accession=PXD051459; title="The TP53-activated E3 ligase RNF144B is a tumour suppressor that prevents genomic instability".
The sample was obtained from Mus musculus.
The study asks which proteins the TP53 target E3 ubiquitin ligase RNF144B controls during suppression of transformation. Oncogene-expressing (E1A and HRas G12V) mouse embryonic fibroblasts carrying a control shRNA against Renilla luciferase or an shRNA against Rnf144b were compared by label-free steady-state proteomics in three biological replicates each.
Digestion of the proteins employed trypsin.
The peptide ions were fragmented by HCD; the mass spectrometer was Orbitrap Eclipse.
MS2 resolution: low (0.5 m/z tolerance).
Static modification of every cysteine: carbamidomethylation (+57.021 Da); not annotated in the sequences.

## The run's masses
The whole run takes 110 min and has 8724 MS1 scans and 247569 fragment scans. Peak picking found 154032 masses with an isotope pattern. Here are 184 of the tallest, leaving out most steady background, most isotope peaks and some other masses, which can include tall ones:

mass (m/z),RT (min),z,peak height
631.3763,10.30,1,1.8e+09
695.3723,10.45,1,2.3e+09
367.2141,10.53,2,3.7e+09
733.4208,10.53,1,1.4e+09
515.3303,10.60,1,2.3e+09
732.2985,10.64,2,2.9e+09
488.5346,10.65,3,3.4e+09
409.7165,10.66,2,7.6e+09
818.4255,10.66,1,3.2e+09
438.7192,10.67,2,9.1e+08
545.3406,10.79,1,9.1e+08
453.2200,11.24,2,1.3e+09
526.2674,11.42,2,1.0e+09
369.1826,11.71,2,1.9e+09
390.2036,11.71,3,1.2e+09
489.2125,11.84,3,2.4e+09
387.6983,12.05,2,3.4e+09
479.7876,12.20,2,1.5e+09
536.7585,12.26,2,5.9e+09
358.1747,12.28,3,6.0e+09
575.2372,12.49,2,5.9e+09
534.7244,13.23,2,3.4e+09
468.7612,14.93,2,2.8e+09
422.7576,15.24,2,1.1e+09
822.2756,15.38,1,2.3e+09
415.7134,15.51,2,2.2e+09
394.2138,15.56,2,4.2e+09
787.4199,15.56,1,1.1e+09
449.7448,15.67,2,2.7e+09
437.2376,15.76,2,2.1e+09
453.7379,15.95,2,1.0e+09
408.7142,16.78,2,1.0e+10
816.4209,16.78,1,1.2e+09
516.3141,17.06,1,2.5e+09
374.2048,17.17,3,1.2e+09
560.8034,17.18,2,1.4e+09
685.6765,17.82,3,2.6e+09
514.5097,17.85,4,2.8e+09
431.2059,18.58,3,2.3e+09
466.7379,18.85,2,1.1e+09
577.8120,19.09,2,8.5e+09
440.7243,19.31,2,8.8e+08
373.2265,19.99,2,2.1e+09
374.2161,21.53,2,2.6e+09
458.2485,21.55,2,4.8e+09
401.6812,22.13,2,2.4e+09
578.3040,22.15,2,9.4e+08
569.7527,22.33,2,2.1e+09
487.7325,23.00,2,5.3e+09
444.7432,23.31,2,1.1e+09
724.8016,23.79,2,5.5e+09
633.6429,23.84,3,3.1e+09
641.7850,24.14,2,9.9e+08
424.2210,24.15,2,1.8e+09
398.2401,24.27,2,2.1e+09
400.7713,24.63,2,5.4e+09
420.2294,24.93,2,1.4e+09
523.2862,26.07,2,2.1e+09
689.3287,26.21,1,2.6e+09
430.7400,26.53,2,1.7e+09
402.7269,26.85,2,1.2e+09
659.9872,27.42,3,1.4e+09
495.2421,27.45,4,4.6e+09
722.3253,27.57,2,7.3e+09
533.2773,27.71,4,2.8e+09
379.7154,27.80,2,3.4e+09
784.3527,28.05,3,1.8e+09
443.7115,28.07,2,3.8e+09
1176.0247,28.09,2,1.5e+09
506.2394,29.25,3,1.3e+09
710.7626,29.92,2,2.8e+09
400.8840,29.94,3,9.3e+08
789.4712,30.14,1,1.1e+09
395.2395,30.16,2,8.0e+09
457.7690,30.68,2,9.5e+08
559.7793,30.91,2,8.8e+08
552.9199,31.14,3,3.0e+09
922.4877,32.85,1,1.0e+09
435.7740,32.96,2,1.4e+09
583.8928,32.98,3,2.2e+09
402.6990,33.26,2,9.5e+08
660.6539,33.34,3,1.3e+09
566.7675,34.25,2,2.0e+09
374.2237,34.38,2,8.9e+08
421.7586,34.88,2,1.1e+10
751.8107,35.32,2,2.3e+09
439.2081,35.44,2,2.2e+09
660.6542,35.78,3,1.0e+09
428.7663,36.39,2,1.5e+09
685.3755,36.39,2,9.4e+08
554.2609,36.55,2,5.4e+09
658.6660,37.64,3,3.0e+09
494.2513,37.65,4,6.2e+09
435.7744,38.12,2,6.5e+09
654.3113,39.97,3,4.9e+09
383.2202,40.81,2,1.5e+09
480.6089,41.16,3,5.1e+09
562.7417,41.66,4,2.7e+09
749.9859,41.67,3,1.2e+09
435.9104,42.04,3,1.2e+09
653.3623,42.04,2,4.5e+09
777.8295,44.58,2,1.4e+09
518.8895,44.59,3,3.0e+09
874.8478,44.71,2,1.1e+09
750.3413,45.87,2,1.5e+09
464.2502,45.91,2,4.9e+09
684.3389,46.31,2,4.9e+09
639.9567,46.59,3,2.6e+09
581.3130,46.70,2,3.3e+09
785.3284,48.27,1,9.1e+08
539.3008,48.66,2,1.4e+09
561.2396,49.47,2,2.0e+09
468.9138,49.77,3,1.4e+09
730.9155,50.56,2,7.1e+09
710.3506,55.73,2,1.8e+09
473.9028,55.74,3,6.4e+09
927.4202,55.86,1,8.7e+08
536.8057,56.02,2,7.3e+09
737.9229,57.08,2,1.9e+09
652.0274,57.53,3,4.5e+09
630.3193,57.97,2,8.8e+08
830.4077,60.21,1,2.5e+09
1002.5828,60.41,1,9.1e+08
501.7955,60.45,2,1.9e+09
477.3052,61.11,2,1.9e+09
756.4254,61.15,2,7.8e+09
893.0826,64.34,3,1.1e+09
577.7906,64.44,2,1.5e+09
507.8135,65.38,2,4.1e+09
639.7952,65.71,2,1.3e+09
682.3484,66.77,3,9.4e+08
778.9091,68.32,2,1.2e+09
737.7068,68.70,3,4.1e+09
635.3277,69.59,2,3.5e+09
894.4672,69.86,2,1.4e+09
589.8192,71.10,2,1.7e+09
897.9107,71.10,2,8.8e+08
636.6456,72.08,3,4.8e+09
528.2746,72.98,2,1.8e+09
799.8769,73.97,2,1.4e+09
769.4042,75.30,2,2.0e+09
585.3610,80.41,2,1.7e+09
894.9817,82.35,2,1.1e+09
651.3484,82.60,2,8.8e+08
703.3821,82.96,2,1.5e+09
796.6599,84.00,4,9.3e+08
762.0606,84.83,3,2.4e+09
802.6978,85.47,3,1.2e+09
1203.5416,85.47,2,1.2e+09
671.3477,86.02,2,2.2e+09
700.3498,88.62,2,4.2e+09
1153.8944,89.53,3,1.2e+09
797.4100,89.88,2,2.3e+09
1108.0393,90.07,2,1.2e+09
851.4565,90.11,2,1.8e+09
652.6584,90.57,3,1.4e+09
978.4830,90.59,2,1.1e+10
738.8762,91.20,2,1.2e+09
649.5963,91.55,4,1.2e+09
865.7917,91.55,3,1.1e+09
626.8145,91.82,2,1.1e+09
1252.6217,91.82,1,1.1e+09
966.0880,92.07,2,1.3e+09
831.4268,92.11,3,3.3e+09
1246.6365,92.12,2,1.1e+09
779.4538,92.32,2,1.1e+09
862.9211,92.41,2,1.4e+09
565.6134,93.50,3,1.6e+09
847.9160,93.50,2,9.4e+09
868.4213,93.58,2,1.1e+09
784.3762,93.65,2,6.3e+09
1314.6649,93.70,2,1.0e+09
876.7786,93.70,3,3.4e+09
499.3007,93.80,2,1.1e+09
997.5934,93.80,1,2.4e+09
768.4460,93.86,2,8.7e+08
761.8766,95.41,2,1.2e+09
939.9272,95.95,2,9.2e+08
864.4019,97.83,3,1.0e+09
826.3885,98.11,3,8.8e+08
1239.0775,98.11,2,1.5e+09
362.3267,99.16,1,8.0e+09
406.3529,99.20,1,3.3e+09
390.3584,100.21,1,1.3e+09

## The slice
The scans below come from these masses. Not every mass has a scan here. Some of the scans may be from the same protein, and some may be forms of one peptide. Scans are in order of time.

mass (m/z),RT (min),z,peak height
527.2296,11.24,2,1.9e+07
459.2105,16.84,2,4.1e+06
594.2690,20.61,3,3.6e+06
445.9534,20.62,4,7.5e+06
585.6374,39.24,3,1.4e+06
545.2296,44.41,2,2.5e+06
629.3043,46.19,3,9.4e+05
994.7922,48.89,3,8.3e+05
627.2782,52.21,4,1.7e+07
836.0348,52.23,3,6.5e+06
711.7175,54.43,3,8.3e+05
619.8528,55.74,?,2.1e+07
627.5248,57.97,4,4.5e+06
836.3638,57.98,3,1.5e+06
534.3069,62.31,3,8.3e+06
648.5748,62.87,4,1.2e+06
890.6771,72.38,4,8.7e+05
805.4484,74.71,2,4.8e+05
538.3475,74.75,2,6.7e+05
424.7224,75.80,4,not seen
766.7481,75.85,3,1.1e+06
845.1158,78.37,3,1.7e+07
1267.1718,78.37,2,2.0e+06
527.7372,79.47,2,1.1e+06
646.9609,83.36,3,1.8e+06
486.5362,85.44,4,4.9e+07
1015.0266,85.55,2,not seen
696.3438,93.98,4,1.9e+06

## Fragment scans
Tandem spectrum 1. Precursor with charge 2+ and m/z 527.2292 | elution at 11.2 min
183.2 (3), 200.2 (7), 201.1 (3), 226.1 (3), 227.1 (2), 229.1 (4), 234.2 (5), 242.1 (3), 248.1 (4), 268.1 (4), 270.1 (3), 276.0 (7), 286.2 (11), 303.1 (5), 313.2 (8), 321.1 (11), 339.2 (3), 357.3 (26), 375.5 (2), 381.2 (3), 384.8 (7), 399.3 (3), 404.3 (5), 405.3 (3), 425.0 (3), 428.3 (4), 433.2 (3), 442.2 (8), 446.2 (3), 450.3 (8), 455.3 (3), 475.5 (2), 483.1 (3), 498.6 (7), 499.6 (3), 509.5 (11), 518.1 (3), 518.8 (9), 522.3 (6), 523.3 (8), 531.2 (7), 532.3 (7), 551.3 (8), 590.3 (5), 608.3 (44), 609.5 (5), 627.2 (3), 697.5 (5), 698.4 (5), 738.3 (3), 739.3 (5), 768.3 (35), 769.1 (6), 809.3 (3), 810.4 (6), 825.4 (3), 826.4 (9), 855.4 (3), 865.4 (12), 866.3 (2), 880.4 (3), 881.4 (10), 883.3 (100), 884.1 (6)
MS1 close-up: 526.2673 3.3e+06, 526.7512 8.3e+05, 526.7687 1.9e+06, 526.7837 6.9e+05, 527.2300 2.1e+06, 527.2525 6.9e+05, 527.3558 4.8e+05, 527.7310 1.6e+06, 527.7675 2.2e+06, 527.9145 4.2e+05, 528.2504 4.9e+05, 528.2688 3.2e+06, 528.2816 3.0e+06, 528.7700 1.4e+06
Assigned peaks: 234.2 -> y2 +SK | 321.1 -> y3 +S | 450.3 -> y4 +E | 551.3 -> y5 +T | 608.3 -> y6 +G | 768.3 -> y7 +C | 883.3 -> y8 +D | 442.2 -> y8^2+ | 286.2 -> b3 +GLD | 446.2 -> b4 +C | 590.3 -> y6-18 | 865.4 -> y8-18 | 268.1 -> b3-18 | 428.3 -> b4-18 | 769.1 -> y7 isotope
Possible peptides:
1) GLDCGTESSK - 99%

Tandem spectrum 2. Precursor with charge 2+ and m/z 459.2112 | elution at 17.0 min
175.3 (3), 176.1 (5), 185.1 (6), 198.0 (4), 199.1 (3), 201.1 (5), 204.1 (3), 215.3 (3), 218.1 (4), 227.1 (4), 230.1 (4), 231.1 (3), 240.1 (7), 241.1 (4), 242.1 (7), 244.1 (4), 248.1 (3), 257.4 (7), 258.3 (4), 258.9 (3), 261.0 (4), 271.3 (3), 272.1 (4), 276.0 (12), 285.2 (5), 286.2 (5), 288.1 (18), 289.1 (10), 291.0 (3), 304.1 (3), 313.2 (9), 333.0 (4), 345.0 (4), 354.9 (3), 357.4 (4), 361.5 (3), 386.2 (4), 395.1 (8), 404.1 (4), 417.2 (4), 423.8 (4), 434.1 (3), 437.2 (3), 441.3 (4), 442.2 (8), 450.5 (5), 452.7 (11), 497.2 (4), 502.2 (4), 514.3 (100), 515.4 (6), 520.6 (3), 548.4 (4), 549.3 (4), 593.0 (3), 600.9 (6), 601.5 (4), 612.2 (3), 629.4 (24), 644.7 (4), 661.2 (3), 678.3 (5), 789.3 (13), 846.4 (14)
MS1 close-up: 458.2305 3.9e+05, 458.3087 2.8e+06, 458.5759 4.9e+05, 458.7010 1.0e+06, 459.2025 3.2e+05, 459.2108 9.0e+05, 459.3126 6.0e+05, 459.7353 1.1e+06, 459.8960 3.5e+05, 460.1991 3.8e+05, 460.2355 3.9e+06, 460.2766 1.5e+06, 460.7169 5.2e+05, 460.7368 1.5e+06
Assigned peaks: 288.1 -> y2 +LR | 417.2 -> y3 +E | 514.3 -> y4 +P | 629.4 -> y5 +D | 789.3 -> y6 +C | 846.4 -> y7 +G | 289.1 -> b3 +AGC | 404.1 -> b4 +D | 497.2 -> y4-17 | 386.2 -> b4-18 | 612.2 -> b6-18 | 261.0 -> a3 | 515.4 -> y4 isotope
Possible peptides:
1) AGCDPELR - 99%

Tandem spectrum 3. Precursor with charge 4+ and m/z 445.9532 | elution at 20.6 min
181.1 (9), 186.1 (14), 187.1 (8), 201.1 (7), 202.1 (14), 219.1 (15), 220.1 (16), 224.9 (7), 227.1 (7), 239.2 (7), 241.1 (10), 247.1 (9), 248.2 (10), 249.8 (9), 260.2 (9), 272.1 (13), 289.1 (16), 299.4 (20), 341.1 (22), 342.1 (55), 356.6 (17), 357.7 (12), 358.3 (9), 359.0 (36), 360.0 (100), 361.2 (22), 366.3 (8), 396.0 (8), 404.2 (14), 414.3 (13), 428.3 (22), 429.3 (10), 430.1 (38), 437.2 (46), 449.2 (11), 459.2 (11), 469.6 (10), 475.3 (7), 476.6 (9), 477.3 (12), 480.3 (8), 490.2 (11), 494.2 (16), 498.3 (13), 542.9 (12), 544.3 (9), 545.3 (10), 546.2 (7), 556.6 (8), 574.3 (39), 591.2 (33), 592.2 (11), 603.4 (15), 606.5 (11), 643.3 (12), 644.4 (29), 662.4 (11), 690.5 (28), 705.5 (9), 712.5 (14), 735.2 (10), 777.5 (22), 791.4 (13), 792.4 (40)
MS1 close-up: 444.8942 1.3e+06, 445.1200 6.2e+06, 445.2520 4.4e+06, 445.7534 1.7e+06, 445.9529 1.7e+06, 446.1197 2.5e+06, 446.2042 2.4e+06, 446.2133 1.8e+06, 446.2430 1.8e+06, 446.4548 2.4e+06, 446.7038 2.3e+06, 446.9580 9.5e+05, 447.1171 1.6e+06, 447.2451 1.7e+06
Assigned peaks: 260.2 -> y2 +LK | 498.3 -> y4 +HT | 299.4 -> y5^2+ +V | 437.2 -> y7^2+ +CD | 494.2 -> y8^2+ +D | 475.3 -> y12^3+ | 248.2 -> b4^2+ | 480.3 -> y4-18 | 227.1 -> b2-18 | 591.2 -> b5-18 | 712.5 -> y6 or y12^2+ | 592.2 -> b5-18 isotope
Possible peptides:
1) EDLHNANDCDVHTLK - 99%

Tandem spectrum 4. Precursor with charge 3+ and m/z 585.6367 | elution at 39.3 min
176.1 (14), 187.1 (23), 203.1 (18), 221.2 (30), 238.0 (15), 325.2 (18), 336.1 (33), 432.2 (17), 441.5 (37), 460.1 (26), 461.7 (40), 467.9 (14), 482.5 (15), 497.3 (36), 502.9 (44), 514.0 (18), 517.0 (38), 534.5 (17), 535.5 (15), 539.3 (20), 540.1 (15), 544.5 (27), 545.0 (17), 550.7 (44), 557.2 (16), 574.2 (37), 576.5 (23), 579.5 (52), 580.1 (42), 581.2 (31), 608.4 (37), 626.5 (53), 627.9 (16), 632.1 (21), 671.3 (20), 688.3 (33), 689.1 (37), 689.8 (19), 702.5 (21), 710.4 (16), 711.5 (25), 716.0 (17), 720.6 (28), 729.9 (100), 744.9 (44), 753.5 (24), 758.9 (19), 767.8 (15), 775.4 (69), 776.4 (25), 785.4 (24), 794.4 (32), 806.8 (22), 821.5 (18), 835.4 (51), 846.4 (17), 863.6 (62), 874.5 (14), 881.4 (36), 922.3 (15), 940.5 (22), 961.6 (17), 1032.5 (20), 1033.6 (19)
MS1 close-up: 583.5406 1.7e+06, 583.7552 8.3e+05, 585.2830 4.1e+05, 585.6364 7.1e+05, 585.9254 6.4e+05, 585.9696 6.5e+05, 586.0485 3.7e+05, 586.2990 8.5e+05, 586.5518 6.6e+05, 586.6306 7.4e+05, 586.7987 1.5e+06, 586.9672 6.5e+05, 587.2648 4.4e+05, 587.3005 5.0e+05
Assigned peaks: 688.3 -> y7 | 775.4 -> y8 +S | 874.5 -> y9 +V | 961.6 -> y10 +S | 1032.5 -> y11 +A | 517.0 -> y11^2+ | 716.0 -> y15^2+ | 325.2 -> b3 +RPA | 539.3 -> b5 +DV | 794.4 -> b8 +SPA | 881.4 -> b9 +S | 441.5 -> b9^2+ | 534.5 -> b11^2+ +VS | 187.1 -> y2-17 | 432.2 -> b9-18^2+
Possible peptides:
1) RPADVSPASVSGELNAGK - 99%

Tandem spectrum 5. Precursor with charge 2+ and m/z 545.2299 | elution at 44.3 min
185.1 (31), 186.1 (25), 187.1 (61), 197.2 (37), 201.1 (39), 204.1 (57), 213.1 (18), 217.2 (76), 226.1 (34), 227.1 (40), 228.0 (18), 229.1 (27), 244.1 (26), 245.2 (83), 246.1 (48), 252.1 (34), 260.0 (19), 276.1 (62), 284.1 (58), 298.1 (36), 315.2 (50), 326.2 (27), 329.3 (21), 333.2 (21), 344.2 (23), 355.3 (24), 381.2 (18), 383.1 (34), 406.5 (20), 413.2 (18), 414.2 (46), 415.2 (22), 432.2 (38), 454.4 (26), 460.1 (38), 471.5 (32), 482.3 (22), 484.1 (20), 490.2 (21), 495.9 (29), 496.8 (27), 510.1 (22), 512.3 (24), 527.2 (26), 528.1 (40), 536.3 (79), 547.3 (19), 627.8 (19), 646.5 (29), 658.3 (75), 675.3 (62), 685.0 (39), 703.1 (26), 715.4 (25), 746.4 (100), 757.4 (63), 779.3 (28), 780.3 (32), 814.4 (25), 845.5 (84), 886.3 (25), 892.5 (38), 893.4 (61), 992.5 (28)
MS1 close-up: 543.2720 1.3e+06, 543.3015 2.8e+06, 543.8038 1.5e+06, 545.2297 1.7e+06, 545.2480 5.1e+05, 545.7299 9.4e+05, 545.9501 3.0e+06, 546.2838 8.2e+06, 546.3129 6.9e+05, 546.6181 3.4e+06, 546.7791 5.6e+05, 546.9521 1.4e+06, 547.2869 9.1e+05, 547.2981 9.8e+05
Assigned peaks: 204.1 -> y2 +NA | 333.2 -> y3 +E | 658.3 -> y6 +PEV | 715.4 -> y7 +G | 814.4 -> y8 +V | 276.1 -> b2 +DC | 757.4 -> b7 | 886.3 -> b8 +E | 414.2 -> b4-18 | 432.2 -> b4 or y4 | 536.3 -> prec-18^2+
Possible peptides:
1) DCVGPEVENA - 99%

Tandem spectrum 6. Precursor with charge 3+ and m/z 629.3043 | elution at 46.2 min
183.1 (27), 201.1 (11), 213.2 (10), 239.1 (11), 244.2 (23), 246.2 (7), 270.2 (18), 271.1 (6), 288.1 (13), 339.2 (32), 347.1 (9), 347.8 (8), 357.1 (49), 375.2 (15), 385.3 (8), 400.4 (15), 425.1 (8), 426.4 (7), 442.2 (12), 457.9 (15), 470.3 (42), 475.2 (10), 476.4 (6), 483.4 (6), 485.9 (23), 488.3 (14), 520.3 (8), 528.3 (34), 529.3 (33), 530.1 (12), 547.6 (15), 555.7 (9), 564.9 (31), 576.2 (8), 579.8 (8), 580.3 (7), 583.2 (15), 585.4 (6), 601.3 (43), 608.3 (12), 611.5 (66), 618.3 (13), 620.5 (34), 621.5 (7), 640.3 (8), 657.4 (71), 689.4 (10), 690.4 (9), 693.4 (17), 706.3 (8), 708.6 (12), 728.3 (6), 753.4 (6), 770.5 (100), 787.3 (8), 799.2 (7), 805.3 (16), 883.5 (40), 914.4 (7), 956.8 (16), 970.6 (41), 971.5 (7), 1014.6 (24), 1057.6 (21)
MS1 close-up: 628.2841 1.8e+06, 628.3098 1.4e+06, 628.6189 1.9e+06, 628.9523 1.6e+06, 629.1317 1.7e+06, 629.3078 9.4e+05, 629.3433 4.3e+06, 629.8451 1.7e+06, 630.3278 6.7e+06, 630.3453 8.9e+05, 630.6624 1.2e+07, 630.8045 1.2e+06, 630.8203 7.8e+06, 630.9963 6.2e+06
Assigned peaks: 288.1 -> y2 +LR | 375.2 -> y3 +S | 618.3 -> y6 +AGD | 689.4 -> y7 +A | 914.4 -> y10 +PGA | 457.9 -> y10^2+ | 579.8 -> y13^2+ +AGD | 357.1 -> b4 | 728.3 -> b9 | 270.2 -> y2-18 | 339.2 -> b4-18
Possible peptides:
1) AVSVGEAGGAGDPGAAAGDSLR as its M+1 isotope - 70%
2) something else - 30%

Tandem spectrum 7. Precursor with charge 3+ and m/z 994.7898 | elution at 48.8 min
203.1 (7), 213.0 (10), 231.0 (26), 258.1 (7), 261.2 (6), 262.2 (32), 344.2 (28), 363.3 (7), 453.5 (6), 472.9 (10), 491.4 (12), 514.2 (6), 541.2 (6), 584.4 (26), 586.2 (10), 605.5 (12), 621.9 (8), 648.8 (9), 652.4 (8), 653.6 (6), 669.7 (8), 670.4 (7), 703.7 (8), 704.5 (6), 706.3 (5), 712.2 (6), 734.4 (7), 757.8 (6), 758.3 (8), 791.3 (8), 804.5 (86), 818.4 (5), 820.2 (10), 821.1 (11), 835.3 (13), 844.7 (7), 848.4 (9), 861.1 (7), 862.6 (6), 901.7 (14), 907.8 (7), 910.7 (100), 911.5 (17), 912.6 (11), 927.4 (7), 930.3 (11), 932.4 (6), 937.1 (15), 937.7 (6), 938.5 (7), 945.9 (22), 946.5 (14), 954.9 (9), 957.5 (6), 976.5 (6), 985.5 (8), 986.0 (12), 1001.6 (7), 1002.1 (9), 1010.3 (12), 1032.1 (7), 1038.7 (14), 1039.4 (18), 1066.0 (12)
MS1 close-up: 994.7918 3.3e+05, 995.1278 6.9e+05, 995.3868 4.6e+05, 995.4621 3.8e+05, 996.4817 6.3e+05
Assigned peaks: 262.2 -> y2 +SR | 605.5 -> y5 +N[Deamidated]LD | 957.5 -> y8 +TNH | 648.8 -> y12^2+ | 804.5 -> y15^2+ +PSQ | 862.6 -> y16^2+ +D | 910.7 -> y17^2+ +P | 231.0 -> b2 +TE | 344.2 -> b3 +L | 491.4 -> b4 +F | 706.3 -> b6 +SQ | 213.0 -> b2-18 | 818.4 -> b7-17 | 203.1 -> a2 | 835.3 -> b7 or b15-18^2+ | 946.5 -> y18^2+ or b8-17
Possible peptides:
1) TELFSQEQQAPDPSQGAPNTNHN[Deamidated]LDSR - 70%
2) TELFSQEQQAPDPSQGAPNTN[Deamidated]HNLDSR - 15%
3) something else - 15%
Too few site-determining ions to place the modification firmly.

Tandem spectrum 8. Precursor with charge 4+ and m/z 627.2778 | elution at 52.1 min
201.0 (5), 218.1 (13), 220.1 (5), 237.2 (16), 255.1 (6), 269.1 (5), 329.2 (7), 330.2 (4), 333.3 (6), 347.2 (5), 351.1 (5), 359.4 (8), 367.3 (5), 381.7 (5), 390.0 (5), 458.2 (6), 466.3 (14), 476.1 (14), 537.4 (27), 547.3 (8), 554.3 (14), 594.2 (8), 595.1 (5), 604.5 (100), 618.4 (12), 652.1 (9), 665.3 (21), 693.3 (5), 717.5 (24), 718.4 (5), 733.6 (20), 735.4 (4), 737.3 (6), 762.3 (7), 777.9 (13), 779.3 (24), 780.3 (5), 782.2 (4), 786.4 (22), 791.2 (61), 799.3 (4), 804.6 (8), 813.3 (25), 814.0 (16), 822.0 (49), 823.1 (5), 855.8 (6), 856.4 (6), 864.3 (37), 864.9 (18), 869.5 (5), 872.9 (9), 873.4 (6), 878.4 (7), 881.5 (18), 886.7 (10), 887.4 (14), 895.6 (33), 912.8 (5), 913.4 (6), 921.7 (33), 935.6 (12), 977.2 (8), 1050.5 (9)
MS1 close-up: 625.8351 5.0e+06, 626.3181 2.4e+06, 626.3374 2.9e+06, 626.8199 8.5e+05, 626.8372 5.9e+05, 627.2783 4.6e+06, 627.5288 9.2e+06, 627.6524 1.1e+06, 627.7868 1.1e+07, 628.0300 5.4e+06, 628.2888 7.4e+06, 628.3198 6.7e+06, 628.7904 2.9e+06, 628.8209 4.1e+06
Assigned peaks: 218.1 -> y2 +AK | 347.2 -> y3 +E | 476.1 -> y4 +E | 547.3 -> y5 +A | 604.5 -> y6 +G | 717.5 -> y7 +L | 359.4 -> y7^2+ | 935.6 -> y9 +AF | 1050.5 -> y10 +D | 652.1 -> y12^2+ +DH | 733.6 -> y13^2+ +Y | 791.2 -> y14^2+ +D | 921.7 -> y16^2+ +NF | 237.2 -> b2 +VH | 351.1 -> b3 +N | 466.3 -> b4 +D | 537.4 -> b5 +A | 665.3 -> b6 +Q | 779.3 -> b7 +N | 786.4 -> b13^2+ | 822.0 -> b14^2+ +A | 895.6 -> b15^2+ +F | 329.2 -> y3-18 | 762.3 -> b7-17 | 864.3 -> y8 or y15^2+ | 718.4 -> y7 isotope | 780.3 -> b7 isotope
Possible peptides:
1) VHNDAQNFDYDHDAFLGAEEAK - 99%

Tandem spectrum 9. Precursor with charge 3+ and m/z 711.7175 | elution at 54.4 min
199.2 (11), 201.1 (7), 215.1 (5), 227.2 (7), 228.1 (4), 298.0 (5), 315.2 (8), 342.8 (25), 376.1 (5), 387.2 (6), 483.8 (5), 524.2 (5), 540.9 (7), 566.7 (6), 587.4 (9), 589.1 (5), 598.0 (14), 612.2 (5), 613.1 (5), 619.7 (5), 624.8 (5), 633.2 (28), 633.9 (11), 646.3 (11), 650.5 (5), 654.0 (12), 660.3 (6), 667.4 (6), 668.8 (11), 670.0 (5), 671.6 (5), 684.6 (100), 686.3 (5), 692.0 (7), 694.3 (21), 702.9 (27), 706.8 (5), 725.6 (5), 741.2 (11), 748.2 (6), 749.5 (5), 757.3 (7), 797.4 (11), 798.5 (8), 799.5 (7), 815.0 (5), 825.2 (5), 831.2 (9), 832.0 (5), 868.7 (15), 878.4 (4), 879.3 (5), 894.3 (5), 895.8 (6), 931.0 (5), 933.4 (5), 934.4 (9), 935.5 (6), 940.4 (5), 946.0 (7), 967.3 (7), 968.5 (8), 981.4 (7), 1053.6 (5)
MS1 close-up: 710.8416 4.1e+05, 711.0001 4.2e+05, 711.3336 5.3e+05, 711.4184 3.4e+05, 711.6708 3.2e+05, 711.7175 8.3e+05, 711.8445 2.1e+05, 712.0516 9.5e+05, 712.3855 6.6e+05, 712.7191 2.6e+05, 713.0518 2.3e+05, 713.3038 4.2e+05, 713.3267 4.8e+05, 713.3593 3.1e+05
Assigned peaks: 315.2 -> y3 +PAK | 587.4 -> y6 +SAN | 684.6 -> y7 +P | 342.8 -> y7^2+ | 797.4 -> y8 +I | 868.7 -> y9 +A | 1053.6 -> y11 +NA | 227.2 -> b2 +LL | 387.2 -> b3 +C | 741.2 -> b6 +KPE | 598.0 -> b10^2+ | 633.2 -> b11^2+ +A | 668.8 -> b12^2+ +A | 725.6 -> b13^2+ +I | 201.1 -> y2-17 | 667.4 -> y7-17 | 199.2 -> a2 | 798.5 -> y8 isotope
Possible peptides:
1) LLCKPEPELNAAIPSANPAK - 99%

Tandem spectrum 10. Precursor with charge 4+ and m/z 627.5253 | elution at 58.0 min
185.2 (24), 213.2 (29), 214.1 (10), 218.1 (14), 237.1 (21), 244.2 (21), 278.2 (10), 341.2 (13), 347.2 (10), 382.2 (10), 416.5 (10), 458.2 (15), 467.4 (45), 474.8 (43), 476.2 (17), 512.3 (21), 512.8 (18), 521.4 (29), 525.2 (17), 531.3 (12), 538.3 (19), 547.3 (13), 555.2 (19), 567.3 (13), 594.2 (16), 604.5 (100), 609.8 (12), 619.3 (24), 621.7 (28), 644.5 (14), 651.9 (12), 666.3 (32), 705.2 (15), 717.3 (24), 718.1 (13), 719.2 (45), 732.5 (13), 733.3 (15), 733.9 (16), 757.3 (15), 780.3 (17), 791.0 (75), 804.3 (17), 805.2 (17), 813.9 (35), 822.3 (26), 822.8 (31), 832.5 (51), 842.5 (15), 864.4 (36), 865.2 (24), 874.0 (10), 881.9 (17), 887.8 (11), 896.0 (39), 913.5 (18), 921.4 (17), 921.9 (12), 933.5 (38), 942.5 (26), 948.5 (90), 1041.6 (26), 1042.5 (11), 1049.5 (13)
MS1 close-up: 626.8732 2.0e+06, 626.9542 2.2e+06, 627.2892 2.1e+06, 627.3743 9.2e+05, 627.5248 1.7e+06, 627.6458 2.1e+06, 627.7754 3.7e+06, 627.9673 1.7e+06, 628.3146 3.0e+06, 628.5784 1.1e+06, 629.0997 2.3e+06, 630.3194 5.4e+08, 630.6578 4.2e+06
Compared with scan 8, this peptide measures about 0.99 Da heavier. Shared peaks include that scan's y3, y4, y5, y6, y7, y13^2+, y14^2+ and y16^2+.
Assigned peaks: 218.1 -> y2 +AK | 347.2 -> y3 +E | 476.2 -> y4 +E | 547.3 -> y5 +A | 604.5 -> y6 +G | 717.3 -> y7 +L | 733.3 -> y13^2+ | 791.0 -> y14^2+ +D | 921.4 -> y16^2+ +NF | 237.1 -> b2 +VH | 467.4 -> b4 +N[Deamidated]D | 538.3 -> b5 +A | 666.3 -> b6 +Q | 780.3 -> b7 +N | 822.3 -> b14^2+ | 896.0 -> b15^2+ +F | 458.2 -> y4-18 | 651.9 -> y12^2+ or b11-18^2+ | 864.4 -> y8 or y15^2+ | 718.1 -> y7 isotope
Possible peptides:
1) VHN[Deamidated]DAQNFDYDHDAFLGAEEAK - 90%

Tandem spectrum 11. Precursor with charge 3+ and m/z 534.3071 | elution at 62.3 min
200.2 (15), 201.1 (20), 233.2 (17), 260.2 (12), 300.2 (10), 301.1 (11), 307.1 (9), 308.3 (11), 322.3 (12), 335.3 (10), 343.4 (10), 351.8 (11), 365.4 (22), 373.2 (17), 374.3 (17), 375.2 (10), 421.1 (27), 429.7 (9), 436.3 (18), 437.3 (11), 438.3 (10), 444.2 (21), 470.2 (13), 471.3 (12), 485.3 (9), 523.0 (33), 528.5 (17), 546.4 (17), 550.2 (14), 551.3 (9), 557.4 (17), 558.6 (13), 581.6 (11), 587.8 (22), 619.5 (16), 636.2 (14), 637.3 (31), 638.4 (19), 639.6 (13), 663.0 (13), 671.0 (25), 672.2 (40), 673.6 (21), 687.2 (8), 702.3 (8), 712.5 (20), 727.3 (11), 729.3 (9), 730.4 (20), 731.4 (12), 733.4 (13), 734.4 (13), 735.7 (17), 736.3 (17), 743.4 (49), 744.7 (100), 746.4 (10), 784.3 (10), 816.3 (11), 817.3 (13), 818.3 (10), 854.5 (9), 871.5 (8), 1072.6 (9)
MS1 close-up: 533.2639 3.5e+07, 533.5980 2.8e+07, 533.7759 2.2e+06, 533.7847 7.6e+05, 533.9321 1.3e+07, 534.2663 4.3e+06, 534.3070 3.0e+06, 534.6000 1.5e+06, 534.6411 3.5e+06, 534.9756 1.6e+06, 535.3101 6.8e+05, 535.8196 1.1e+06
Assigned peaks: 260.2 -> y2 +LK | 373.2 -> y3 +L | 672.2 -> y6 +ALD | 729.3 -> y7 +G | 365.4 -> y7^2+ | 871.5 -> y9 +AA | 436.3 -> y9^2+ | 735.7 -> y14^2+ | 308.3 -> b5^2+ | 730.4 -> b6 +N[Deamidated] | 557.4 -> b11^2+ | 702.3 -> a6 | 470.2 -> b4-17 or y4-18 | 528.5 -> prec-18^3+ | 731.4 -> b6 isotope
Possible peptides:
1) MVQKKN[Deamidated]AAGALDLLK - 75%
2) MVQ[Deamidated]KKNAAGALDLLK - 15%
Too few site-determining ions to place the modification firmly.

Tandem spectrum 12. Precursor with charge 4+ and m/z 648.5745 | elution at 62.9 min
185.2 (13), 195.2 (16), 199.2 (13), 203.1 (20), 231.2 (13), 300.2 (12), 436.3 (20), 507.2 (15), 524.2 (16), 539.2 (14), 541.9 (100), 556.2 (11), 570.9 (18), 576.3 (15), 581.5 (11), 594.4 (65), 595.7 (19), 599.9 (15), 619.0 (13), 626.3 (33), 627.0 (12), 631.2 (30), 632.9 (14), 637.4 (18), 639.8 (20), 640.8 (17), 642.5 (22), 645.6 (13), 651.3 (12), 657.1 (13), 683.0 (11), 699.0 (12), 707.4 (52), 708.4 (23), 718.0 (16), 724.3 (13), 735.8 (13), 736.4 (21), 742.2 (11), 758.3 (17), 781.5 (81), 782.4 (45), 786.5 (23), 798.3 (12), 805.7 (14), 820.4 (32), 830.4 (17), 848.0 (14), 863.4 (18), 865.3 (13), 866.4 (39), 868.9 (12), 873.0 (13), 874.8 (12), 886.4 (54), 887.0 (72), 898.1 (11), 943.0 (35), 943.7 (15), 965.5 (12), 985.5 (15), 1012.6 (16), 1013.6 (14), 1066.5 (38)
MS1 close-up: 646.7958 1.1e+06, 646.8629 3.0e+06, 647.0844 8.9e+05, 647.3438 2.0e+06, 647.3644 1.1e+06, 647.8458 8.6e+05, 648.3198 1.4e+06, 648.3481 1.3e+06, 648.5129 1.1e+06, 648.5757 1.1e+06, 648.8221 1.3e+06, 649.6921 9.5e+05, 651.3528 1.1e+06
Assigned peaks: 436.3 -> y4 | 507.2 -> y5 +A | 594.4 -> y6 +S | 707.4 -> y7 +L | 820.4 -> y8 +I | 195.2 -> b2 +GH | 637.4 -> b7 | 781.5 -> b15^2+ | 886.4 -> b17^2+ +PI | 943.0 -> b18^2+ +I | 1012.6 -> y10-18 | 1066.5 -> b11-17 | 576.3 -> y6-18 or y16^3+ | 708.4 -> y7 isotope
Possible peptides:
1) GHAGSINEVAFHPDEPIILSASSDK - 90%

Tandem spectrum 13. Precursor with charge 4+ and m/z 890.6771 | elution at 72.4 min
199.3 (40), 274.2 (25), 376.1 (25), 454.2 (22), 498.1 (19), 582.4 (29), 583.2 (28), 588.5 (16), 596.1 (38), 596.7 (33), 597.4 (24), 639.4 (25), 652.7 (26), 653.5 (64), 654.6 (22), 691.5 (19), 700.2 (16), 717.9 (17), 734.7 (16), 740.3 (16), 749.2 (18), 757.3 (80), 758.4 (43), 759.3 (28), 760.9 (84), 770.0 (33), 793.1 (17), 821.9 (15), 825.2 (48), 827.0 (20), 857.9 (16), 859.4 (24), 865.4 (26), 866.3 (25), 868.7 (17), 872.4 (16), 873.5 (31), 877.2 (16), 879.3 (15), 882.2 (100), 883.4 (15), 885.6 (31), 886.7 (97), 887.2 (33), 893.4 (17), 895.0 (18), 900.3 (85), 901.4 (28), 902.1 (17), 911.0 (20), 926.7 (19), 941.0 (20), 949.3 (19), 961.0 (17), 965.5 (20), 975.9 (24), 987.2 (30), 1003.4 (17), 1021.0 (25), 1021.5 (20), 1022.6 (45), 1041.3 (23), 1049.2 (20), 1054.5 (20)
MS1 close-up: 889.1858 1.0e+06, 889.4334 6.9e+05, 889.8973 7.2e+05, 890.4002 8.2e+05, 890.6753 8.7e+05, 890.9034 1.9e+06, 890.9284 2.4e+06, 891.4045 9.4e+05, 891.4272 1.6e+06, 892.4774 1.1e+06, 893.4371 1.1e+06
Assigned peaks: 757.3 -> y6 | 885.6 -> y7 +K | 900.3 -> y15^2+ | 1021.0 -> y17^2+ +QI | 941.0 -> y23^3+ | 740.3 -> b7 | 1054.5 -> b9 +WQ | 596.1 -> b10^2+ +H | 760.9 -> b13^2+ +ITD | 825.2 -> b14^2+ +Q | 1049.2 -> b18^2+ | 652.7 -> b11^2+ or y11^2+ | 758.4 -> y6 isotope
Possible peptides:
1) KEGSSHNWQHITDQIGMFCFTGLKPEQVER - 90%

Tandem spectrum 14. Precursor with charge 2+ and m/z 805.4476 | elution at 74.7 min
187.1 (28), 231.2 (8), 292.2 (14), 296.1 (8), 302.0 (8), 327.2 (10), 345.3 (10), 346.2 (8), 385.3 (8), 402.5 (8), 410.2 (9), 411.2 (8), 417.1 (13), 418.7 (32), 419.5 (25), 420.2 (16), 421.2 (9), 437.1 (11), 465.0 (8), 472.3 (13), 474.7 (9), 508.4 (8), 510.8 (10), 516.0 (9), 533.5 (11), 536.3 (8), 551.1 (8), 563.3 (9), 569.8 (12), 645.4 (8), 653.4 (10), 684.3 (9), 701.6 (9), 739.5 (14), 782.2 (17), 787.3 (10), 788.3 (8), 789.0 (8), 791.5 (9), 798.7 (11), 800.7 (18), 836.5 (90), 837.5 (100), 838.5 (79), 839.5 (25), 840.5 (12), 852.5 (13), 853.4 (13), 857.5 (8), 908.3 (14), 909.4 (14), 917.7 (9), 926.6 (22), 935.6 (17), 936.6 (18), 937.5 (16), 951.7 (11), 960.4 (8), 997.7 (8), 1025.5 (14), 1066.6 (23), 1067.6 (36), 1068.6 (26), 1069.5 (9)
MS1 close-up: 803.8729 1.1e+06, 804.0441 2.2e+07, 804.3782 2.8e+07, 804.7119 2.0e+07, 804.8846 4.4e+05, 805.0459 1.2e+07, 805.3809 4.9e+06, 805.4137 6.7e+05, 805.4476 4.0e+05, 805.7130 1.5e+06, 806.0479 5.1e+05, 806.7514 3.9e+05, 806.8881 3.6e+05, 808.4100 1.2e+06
Assigned peaks: 926.6 -> y9 | 1025.5 -> y10 +V | 231.2 -> b2 +TE | 684.3 -> b6 | 852.5 -> b8-17 | 472.3 -> y4 or b4
Possible peptides:
1) TEIQLVQGLGVPAER - 90%

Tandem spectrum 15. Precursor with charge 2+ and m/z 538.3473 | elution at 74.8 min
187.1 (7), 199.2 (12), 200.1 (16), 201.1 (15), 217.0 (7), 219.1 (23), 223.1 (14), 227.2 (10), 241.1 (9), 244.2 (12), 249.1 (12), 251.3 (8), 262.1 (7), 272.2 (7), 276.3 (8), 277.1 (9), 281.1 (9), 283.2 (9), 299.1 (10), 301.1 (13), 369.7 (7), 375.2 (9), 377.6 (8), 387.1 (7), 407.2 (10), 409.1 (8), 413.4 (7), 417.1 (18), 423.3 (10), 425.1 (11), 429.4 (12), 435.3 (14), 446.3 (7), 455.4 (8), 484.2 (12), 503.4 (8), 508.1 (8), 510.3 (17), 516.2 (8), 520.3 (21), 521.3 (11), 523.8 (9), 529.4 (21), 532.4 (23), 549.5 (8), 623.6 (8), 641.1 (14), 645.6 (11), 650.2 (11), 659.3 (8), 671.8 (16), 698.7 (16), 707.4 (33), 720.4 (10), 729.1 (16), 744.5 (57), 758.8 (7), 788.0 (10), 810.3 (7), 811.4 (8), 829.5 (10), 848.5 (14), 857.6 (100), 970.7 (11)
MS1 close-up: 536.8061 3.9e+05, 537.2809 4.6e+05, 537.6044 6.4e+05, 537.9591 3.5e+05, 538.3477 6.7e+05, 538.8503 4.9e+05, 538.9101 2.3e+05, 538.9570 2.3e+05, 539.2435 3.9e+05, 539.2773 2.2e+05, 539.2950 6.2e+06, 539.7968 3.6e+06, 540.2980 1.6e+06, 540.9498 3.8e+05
Assigned peaks: 219.1 -> y2 +LS | 199.2 -> b2 +VV | 435.3 -> b4 +VH | 532.4 -> b5 +P | 744.5 -> b7 +LV | 857.6 -> b8 +L | 970.7 -> b9 +L | 413.4 -> y4-18 | 529.4 -> prec-18^2+
Possible peptides:
1) VVVHPLVLLS - 99%

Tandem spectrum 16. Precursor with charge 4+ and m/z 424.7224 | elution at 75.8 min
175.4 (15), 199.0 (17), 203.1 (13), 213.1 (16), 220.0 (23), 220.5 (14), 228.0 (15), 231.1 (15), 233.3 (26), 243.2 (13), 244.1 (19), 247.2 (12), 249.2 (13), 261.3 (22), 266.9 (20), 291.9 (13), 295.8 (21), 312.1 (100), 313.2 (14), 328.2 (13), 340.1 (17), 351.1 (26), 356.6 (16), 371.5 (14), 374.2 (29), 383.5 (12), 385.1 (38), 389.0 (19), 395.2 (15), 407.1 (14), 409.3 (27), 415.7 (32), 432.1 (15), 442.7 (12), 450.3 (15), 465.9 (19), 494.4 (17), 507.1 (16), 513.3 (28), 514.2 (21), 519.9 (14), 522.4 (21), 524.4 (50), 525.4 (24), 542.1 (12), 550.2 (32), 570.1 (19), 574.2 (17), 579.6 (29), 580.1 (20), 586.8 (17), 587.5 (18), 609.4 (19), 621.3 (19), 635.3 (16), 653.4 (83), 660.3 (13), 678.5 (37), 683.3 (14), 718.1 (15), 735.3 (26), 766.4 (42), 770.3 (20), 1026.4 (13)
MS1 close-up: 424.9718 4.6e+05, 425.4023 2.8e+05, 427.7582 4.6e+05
Assigned peaks: 312.1 -> y2 +HR | 524.4 -> y4 +VI | 653.4 -> y5 +E | 766.4 -> y6 +L | 409.3 -> b7^2+ | 465.9 -> b8^2+ +I | 522.4 -> b9^2+ +L | 586.8 -> b10^2+ +E | 220.0 -> a2
Possible peptides:
1) CSGVEHFILEVIHR - 99%

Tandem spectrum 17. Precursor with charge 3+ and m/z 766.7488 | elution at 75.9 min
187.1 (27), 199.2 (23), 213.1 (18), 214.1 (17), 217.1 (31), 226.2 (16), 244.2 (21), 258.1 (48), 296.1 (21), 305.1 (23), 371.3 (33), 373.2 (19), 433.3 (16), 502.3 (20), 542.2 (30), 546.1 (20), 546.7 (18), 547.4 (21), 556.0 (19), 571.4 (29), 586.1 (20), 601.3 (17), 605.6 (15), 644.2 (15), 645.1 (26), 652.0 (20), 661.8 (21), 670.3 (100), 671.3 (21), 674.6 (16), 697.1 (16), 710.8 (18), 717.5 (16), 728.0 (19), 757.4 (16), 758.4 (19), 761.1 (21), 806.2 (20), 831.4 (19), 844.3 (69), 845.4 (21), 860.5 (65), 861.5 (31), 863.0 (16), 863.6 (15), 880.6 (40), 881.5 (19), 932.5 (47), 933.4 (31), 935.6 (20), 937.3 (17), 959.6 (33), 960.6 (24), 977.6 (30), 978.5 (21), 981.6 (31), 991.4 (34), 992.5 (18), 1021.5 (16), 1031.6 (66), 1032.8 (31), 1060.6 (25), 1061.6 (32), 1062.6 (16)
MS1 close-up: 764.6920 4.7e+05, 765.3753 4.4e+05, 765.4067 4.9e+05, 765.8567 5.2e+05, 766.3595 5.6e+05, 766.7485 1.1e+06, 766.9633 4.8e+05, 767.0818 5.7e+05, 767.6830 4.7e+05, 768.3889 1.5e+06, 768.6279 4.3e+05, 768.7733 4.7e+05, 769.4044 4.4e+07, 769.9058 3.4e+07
Assigned peaks: 305.1 -> y3 +SAK | 433.3 -> y4 +Q | 217.1 -> y4^2+ | 860.5 -> y8 | 959.6 -> y9 +V | 1060.6 -> y10 +T | 571.4 -> b5 | 880.6 -> b8 +VPL | 981.6 -> b9 +T | 556.0 -> b10^2+ +E | 863.6 -> b8-17 | 670.3 -> b6 or b12^2+ | 761.1 -> prec-18^3+ | 861.5 -> y8 isotope | 881.5 -> b8 isotope | 960.6 -> y9 isotope
Possible peptides:
1) LRGEDVPLTEQTVSQVLQSAK - 99%

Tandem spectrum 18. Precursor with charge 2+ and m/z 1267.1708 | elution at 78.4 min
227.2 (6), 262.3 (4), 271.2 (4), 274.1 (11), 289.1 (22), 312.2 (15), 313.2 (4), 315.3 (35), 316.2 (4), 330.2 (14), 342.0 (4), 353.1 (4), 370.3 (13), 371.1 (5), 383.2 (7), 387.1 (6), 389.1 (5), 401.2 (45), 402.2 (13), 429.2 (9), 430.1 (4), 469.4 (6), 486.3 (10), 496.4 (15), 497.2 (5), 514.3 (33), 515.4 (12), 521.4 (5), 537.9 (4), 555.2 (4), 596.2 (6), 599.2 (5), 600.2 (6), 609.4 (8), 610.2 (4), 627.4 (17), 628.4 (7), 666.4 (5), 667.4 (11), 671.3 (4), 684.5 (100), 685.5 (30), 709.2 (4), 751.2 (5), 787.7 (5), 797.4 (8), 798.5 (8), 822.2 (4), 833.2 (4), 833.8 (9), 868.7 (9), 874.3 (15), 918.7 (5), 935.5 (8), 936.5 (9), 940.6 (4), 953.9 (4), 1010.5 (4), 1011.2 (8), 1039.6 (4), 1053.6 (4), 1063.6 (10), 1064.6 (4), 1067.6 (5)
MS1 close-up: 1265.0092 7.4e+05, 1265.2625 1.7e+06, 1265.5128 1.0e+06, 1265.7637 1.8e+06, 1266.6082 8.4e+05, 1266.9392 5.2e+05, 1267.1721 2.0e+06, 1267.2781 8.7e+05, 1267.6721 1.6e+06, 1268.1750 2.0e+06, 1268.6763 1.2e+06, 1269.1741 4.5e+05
Relative to scan 9, the neutral mass is about 400.20 Da heavier. Recurring here: that scan's y3, y7, y8, y9 and y11. Shifted by that mass: scan 9's b2 to 627.4 (b6 here).
Assigned peaks: 315.3 -> y3 +PAK | 429.2 -> y4 +N | 684.5 -> y7 +PSA | 797.4 -> y8 +I | 868.7 -> y9 +A | 1053.6 -> y11 +NA | 874.3 -> y17^2+ | 330.2 -> b3 +DTI | 401.2 -> b4 +A | 514.3 -> b5 +L | 627.4 -> b6 +L | 666.4 -> y7-18 | 667.4 -> y7-17 | 312.2 -> b3-18 | 383.2 -> b4-18 | 496.4 -> b5-18 | 609.4 -> b6-18 | 486.3 -> a5 | 402.2 -> b4 isotope | 497.2 -> b5-18 isotope | 515.4 -> b5 isotope | 610.2 -> b6-18 isotope | 628.4 -> b6 isotope | 685.5 -> y7 isotope
Possible peptides:
1) DTIALLCKPEPELNAAIPSANPAK - 90%

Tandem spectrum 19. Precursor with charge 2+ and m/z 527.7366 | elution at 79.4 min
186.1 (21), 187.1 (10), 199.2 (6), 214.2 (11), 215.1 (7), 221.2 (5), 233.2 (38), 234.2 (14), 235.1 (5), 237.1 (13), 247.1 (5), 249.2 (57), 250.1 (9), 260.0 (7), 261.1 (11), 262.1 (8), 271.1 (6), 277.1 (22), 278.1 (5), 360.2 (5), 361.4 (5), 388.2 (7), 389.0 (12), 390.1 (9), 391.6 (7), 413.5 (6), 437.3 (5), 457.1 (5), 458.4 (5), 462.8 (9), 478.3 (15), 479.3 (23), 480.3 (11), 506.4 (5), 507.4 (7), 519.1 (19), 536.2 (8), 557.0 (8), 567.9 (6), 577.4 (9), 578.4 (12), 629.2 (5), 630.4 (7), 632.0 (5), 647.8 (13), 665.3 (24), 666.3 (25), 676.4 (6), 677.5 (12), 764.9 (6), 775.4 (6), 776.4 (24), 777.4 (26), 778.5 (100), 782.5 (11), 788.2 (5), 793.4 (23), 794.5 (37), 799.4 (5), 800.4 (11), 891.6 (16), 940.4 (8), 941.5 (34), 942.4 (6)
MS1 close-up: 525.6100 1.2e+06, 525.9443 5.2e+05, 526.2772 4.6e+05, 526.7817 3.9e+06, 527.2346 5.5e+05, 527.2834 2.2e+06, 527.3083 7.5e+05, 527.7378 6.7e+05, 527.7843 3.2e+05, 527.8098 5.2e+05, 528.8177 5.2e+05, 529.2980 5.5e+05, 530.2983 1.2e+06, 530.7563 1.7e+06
Assigned peaks: 794.5 -> y6 | 941.5 -> y7 +M[Oxidation] | 261.1 -> b2 +LM[Oxidation] | 793.4 -> b6 | 777.4 -> y6-17 | 775.4 -> b6-18 | 233.2 -> a2 | 665.3 -> b5 or y5 | 776.4 -> b6-17 or y6-18 | 519.1 -> prec-18^2+ | 942.4 -> y7 isotope
Possible peptides:
1) LM[Oxidation]EDCKSR - 98%

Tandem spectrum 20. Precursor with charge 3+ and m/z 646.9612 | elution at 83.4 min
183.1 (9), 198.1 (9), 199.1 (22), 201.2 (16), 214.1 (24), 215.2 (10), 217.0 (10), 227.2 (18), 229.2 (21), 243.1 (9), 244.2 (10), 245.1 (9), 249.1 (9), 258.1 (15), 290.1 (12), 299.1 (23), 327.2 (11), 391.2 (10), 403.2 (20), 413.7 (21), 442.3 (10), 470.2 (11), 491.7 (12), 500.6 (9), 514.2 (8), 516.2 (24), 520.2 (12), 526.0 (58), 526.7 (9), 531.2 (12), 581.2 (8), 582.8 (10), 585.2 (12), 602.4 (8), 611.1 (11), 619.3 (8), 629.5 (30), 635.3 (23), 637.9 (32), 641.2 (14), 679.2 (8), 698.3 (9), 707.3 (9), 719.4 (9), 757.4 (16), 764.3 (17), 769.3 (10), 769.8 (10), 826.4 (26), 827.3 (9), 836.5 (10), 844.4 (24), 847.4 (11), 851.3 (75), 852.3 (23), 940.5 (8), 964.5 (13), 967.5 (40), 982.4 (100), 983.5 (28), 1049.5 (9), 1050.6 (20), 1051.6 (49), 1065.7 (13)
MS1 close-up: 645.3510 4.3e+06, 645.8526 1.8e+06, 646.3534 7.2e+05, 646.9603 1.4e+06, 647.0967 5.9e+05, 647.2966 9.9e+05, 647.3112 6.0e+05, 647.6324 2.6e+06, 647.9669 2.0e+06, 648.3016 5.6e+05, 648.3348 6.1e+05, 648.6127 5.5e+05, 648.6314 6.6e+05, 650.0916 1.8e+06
Assigned peaks: 391.2 -> y3 +DEK | 520.2 -> y4 +E | 635.3 -> y5 +D | 764.3 -> y6 +E | 851.3 -> y7 +S | 982.4 -> y8 +M | 491.7 -> y8^2+ | 227.2 -> b2 +LL | 516.2 -> b4 +CE | 757.4 -> b6 +LQ | 844.4 -> b7 +S | 641.2 -> prec-18^3+ | 852.3 -> y7 isotope | 983.5 -> y8 isotope
Possible peptides:
1) LLCELQSIMSEDEDEK - 99%

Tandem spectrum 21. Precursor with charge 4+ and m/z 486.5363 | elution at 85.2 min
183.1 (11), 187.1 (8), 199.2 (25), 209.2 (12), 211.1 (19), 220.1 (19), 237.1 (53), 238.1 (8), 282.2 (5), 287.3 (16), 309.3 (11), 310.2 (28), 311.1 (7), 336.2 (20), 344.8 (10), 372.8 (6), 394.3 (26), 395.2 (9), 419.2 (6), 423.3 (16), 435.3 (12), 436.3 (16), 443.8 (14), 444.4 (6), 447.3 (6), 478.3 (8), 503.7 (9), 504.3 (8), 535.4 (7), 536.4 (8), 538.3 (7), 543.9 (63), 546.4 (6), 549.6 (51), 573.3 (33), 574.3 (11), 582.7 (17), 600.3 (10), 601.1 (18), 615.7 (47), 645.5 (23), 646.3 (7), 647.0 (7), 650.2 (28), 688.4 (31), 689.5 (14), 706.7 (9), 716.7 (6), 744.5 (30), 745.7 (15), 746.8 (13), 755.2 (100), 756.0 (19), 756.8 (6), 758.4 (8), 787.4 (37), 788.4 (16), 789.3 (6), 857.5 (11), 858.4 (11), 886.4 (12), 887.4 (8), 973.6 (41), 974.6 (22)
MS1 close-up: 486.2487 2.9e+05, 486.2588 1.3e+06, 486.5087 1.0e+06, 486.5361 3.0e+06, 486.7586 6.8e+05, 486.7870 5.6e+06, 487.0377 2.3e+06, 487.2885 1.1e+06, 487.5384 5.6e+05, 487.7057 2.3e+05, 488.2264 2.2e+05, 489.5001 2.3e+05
Compared with scan 15, the neutral mass is about 867.44 Da heavier. Recurring here: that scan's b2, b4, b7 and b8.
Assigned peaks: 436.3 -> y3 +FNR | 573.3 -> y4 +H | 287.3 -> y4^2+ | 688.4 -> y5 +D | 344.8 -> y5^2+ | 787.4 -> y6 +V | 394.3 -> y6^2+ | 886.4 -> y7 +V | 443.8 -> y7^2+ | 973.6 -> y8 +S | 543.9 -> y9^2+ +L | 600.3 -> y10^2+ +L | 650.2 -> y11^2+ +V | 706.7 -> y12^2+ +L | 755.2 -> y13^2+ +P | 549.6 -> y14^3+ +H | 582.7 -> y15^3+ +V | 615.7 -> y16^3+ +V | 199.2 -> b2 +VV | 435.3 -> b4 +VH | 645.5 -> b6 +PL | 744.5 -> b7 +V | 372.8 -> b7^2+ | 857.5 -> b8 +L | 419.2 -> y3-17 | 478.3 -> y8-18^2+ | 503.7 -> b14^3+ or y13^3+ | 574.3 -> y4 isotope | 646.3 -> b6 isotope | 689.5 -> y5 isotope | 745.7 -> b7 isotope | 788.4 -> y6 isotope | 887.4 -> y7 isotope | 974.6 -> y8 isotope
Possible peptides:
1) VVVHPLVLLSVVDHFNR - 99%

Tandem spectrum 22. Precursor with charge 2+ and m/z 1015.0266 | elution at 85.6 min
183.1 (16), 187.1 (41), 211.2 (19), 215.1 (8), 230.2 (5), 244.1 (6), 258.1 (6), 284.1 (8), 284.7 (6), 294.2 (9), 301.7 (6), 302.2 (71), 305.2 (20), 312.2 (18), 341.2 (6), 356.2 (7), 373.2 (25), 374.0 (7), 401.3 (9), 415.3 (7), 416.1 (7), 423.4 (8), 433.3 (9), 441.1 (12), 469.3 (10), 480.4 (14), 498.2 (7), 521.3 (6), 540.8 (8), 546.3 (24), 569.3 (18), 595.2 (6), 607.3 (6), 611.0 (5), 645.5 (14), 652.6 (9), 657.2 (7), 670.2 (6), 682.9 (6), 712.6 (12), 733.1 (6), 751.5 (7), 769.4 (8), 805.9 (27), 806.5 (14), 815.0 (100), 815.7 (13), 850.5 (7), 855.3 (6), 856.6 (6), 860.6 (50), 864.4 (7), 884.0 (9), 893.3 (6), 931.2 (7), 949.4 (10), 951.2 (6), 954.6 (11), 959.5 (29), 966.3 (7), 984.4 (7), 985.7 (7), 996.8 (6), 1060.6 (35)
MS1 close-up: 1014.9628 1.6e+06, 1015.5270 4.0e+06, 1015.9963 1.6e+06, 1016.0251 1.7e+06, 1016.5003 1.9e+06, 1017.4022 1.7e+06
Compared with scan 17, this peptide measures about 269.19 Da lighter. The peaks in common include scan 17's y3, y4, y8, y9 and y10. Moved by the same mass: scan 17's b5 to 302.2 (b3 here), b9 to 712.6 (b7 here).
Assigned peaks: 305.2 -> y3 +SAK | 433.3 -> y4 +Q | 546.3 -> y5 +L | 645.5 -> y6 +V | 860.6 -> y8 +SQ | 959.5 -> y9 +V | 480.4 -> y9^2+ | 1060.6 -> y10 +T | 815.0 -> y15^2+ | 187.1 -> b2 +GE | 302.2 -> b3 +D | 401.3 -> b4 +V | 498.2 -> b5 +P | 712.6 -> b7 +LT | 415.3 -> y4-18 | 284.1 -> b3-18 | 373.2 -> a4
Possible peptides:
1) GEDVPLTEQTVSQVLQSAK - 99%

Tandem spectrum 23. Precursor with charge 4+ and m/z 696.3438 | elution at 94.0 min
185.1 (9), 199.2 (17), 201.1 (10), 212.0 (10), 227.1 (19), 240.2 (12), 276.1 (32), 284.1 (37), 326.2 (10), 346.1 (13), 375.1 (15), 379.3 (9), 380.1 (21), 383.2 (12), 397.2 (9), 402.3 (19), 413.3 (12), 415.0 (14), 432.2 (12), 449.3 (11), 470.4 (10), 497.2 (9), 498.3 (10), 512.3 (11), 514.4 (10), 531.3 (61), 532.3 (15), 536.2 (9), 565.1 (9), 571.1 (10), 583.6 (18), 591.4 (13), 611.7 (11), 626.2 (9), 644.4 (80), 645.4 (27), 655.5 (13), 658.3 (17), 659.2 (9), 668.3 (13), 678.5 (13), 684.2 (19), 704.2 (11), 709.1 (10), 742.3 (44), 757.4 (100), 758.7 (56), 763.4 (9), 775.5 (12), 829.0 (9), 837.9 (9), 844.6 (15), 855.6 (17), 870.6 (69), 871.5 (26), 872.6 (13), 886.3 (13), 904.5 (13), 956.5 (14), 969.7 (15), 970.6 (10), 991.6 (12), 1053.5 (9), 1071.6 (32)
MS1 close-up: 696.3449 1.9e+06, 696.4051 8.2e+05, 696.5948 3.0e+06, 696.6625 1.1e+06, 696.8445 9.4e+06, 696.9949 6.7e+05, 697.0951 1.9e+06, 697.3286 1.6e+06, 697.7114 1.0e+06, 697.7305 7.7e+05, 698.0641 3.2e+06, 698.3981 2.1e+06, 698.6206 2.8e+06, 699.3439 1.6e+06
Assigned peaks: 402.3 -> y3 +NLR | 531.3 -> y4 +E | 644.4 -> y5 +L | 757.4 -> y6 +L | 870.6 -> y7 +I | 969.7 -> y8 +V | 684.2 -> y13^2+ | 276.1 -> b2 +DC | 375.1 -> b3 +V | 432.2 -> b4 +G | 658.3 -> b6 +PE | 886.3 -> b8 +VE | 1071.6 -> b10 +NA | 379.3 -> y6^2+ or b7^2+ | 532.3 -> y4 isotope | 645.4 -> y5 isotope | 659.2 -> b6 isotope | 871.5 -> y7 isotope | 970.6 -> y8 isotope
Possible peptides:
1) DCVGPEVENACANPAAGTVILLENLR - 99%

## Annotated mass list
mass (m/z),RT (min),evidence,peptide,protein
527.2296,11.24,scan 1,GLDCGTESSK,Pgk1
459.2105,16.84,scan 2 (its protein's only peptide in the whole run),AGCDPELR,Nfkbia (rests on one peptide)
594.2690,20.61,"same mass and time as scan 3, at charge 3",EDLHNANDCDVHTLK,Srpk1
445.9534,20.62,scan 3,EDLHNANDCDVHTLK,Srpk1
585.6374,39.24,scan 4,RPADVSPASVSGELNAGK,Usp8
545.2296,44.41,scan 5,DCVGPEVENA,Pgk1
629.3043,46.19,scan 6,AVSVGEAGGAGDPGAAAGDSLR as its M+1 isotope (uncertain),"Smg8, if the peptide is right"
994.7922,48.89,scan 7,TELFSQEQQAPDPSQGAPNTNHN[Deamidated]LDSR (site uncertain),Dido1
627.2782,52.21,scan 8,VHNDAQNFDYDHDAFLGAEEAK,Calu
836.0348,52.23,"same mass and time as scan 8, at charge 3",VHNDAQNFDYDHDAFLGAEEAK,Calu
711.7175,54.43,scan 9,LLCKPEPELNAAIPSANPAK,Pdcd6ip
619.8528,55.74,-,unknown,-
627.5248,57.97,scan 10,VHN[Deamidated]DAQNFDYDHDAFLGAEEAK,Calu
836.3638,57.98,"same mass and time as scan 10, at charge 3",VHN[Deamidated]DAQNFDYDHDAFLGAEEAK,Calu
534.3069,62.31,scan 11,MVQKKN[Deamidated]AAGALDLLK (site uncertain),Tcea1
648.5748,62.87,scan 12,GHAGSINEVAFHPDEPIILSASSDK,Snrnp40
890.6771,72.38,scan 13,KEGSSHNWQHITDQIGMFCFTGLKPEQVER,Got2
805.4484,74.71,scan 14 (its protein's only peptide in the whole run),TEIQLVQGLGVPAER,Odc1 (rests on one peptide)
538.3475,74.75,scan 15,VVVHPLVLLS,Psmd7
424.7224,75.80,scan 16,CSGVEHFILEVIHR,Poglut1
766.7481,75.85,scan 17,LRGEDVPLTEQTVSQVLQSAK,Copz1
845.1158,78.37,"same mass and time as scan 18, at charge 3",DTIALLCKPEPELNAAIPSANPAK,Pdcd6ip
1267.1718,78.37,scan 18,DTIALLCKPEPELNAAIPSANPAK,Pdcd6ip
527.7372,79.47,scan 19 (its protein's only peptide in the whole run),LM[Oxidation]EDCKSR,Ptger2 (rests on one peptide)
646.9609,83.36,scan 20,LLCELQSIMSEDEDEK,Sfr1
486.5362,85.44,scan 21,VVVHPLVLLSVVDHFNR,Psmd7
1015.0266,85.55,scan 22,GEDVPLTEQTVSQVLQSAK,Copz1
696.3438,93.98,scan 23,DCVGPEVENACANPAAGTVILLENLR,Pgk1

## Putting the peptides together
- Scans 1, 5 and 23: 3 peptides of Phosphoglycerate kinase 1 (Pgk1, P09411). These scans cover residues 98-123 and 313-322 of its 417 residues.
- Scans 9 and 18: 2 peptides of Programmed cell death 6-interacting protein (Pdcd6ip, Q9WU78). These scans cover residues 518-541 of its 869 residues.
- Scans 15 and 21: 2 peptides of 26S proteasome non-ATPase regulatory subunit 7 (Psmd7, P26516). These scans cover residues 9-25 of its 321 residues.
- Scans 17 and 22: 2 peptides of Coatomer subunit zeta-1 (Copz1, P61924). These scans cover residues 148-168 of its 177 residues.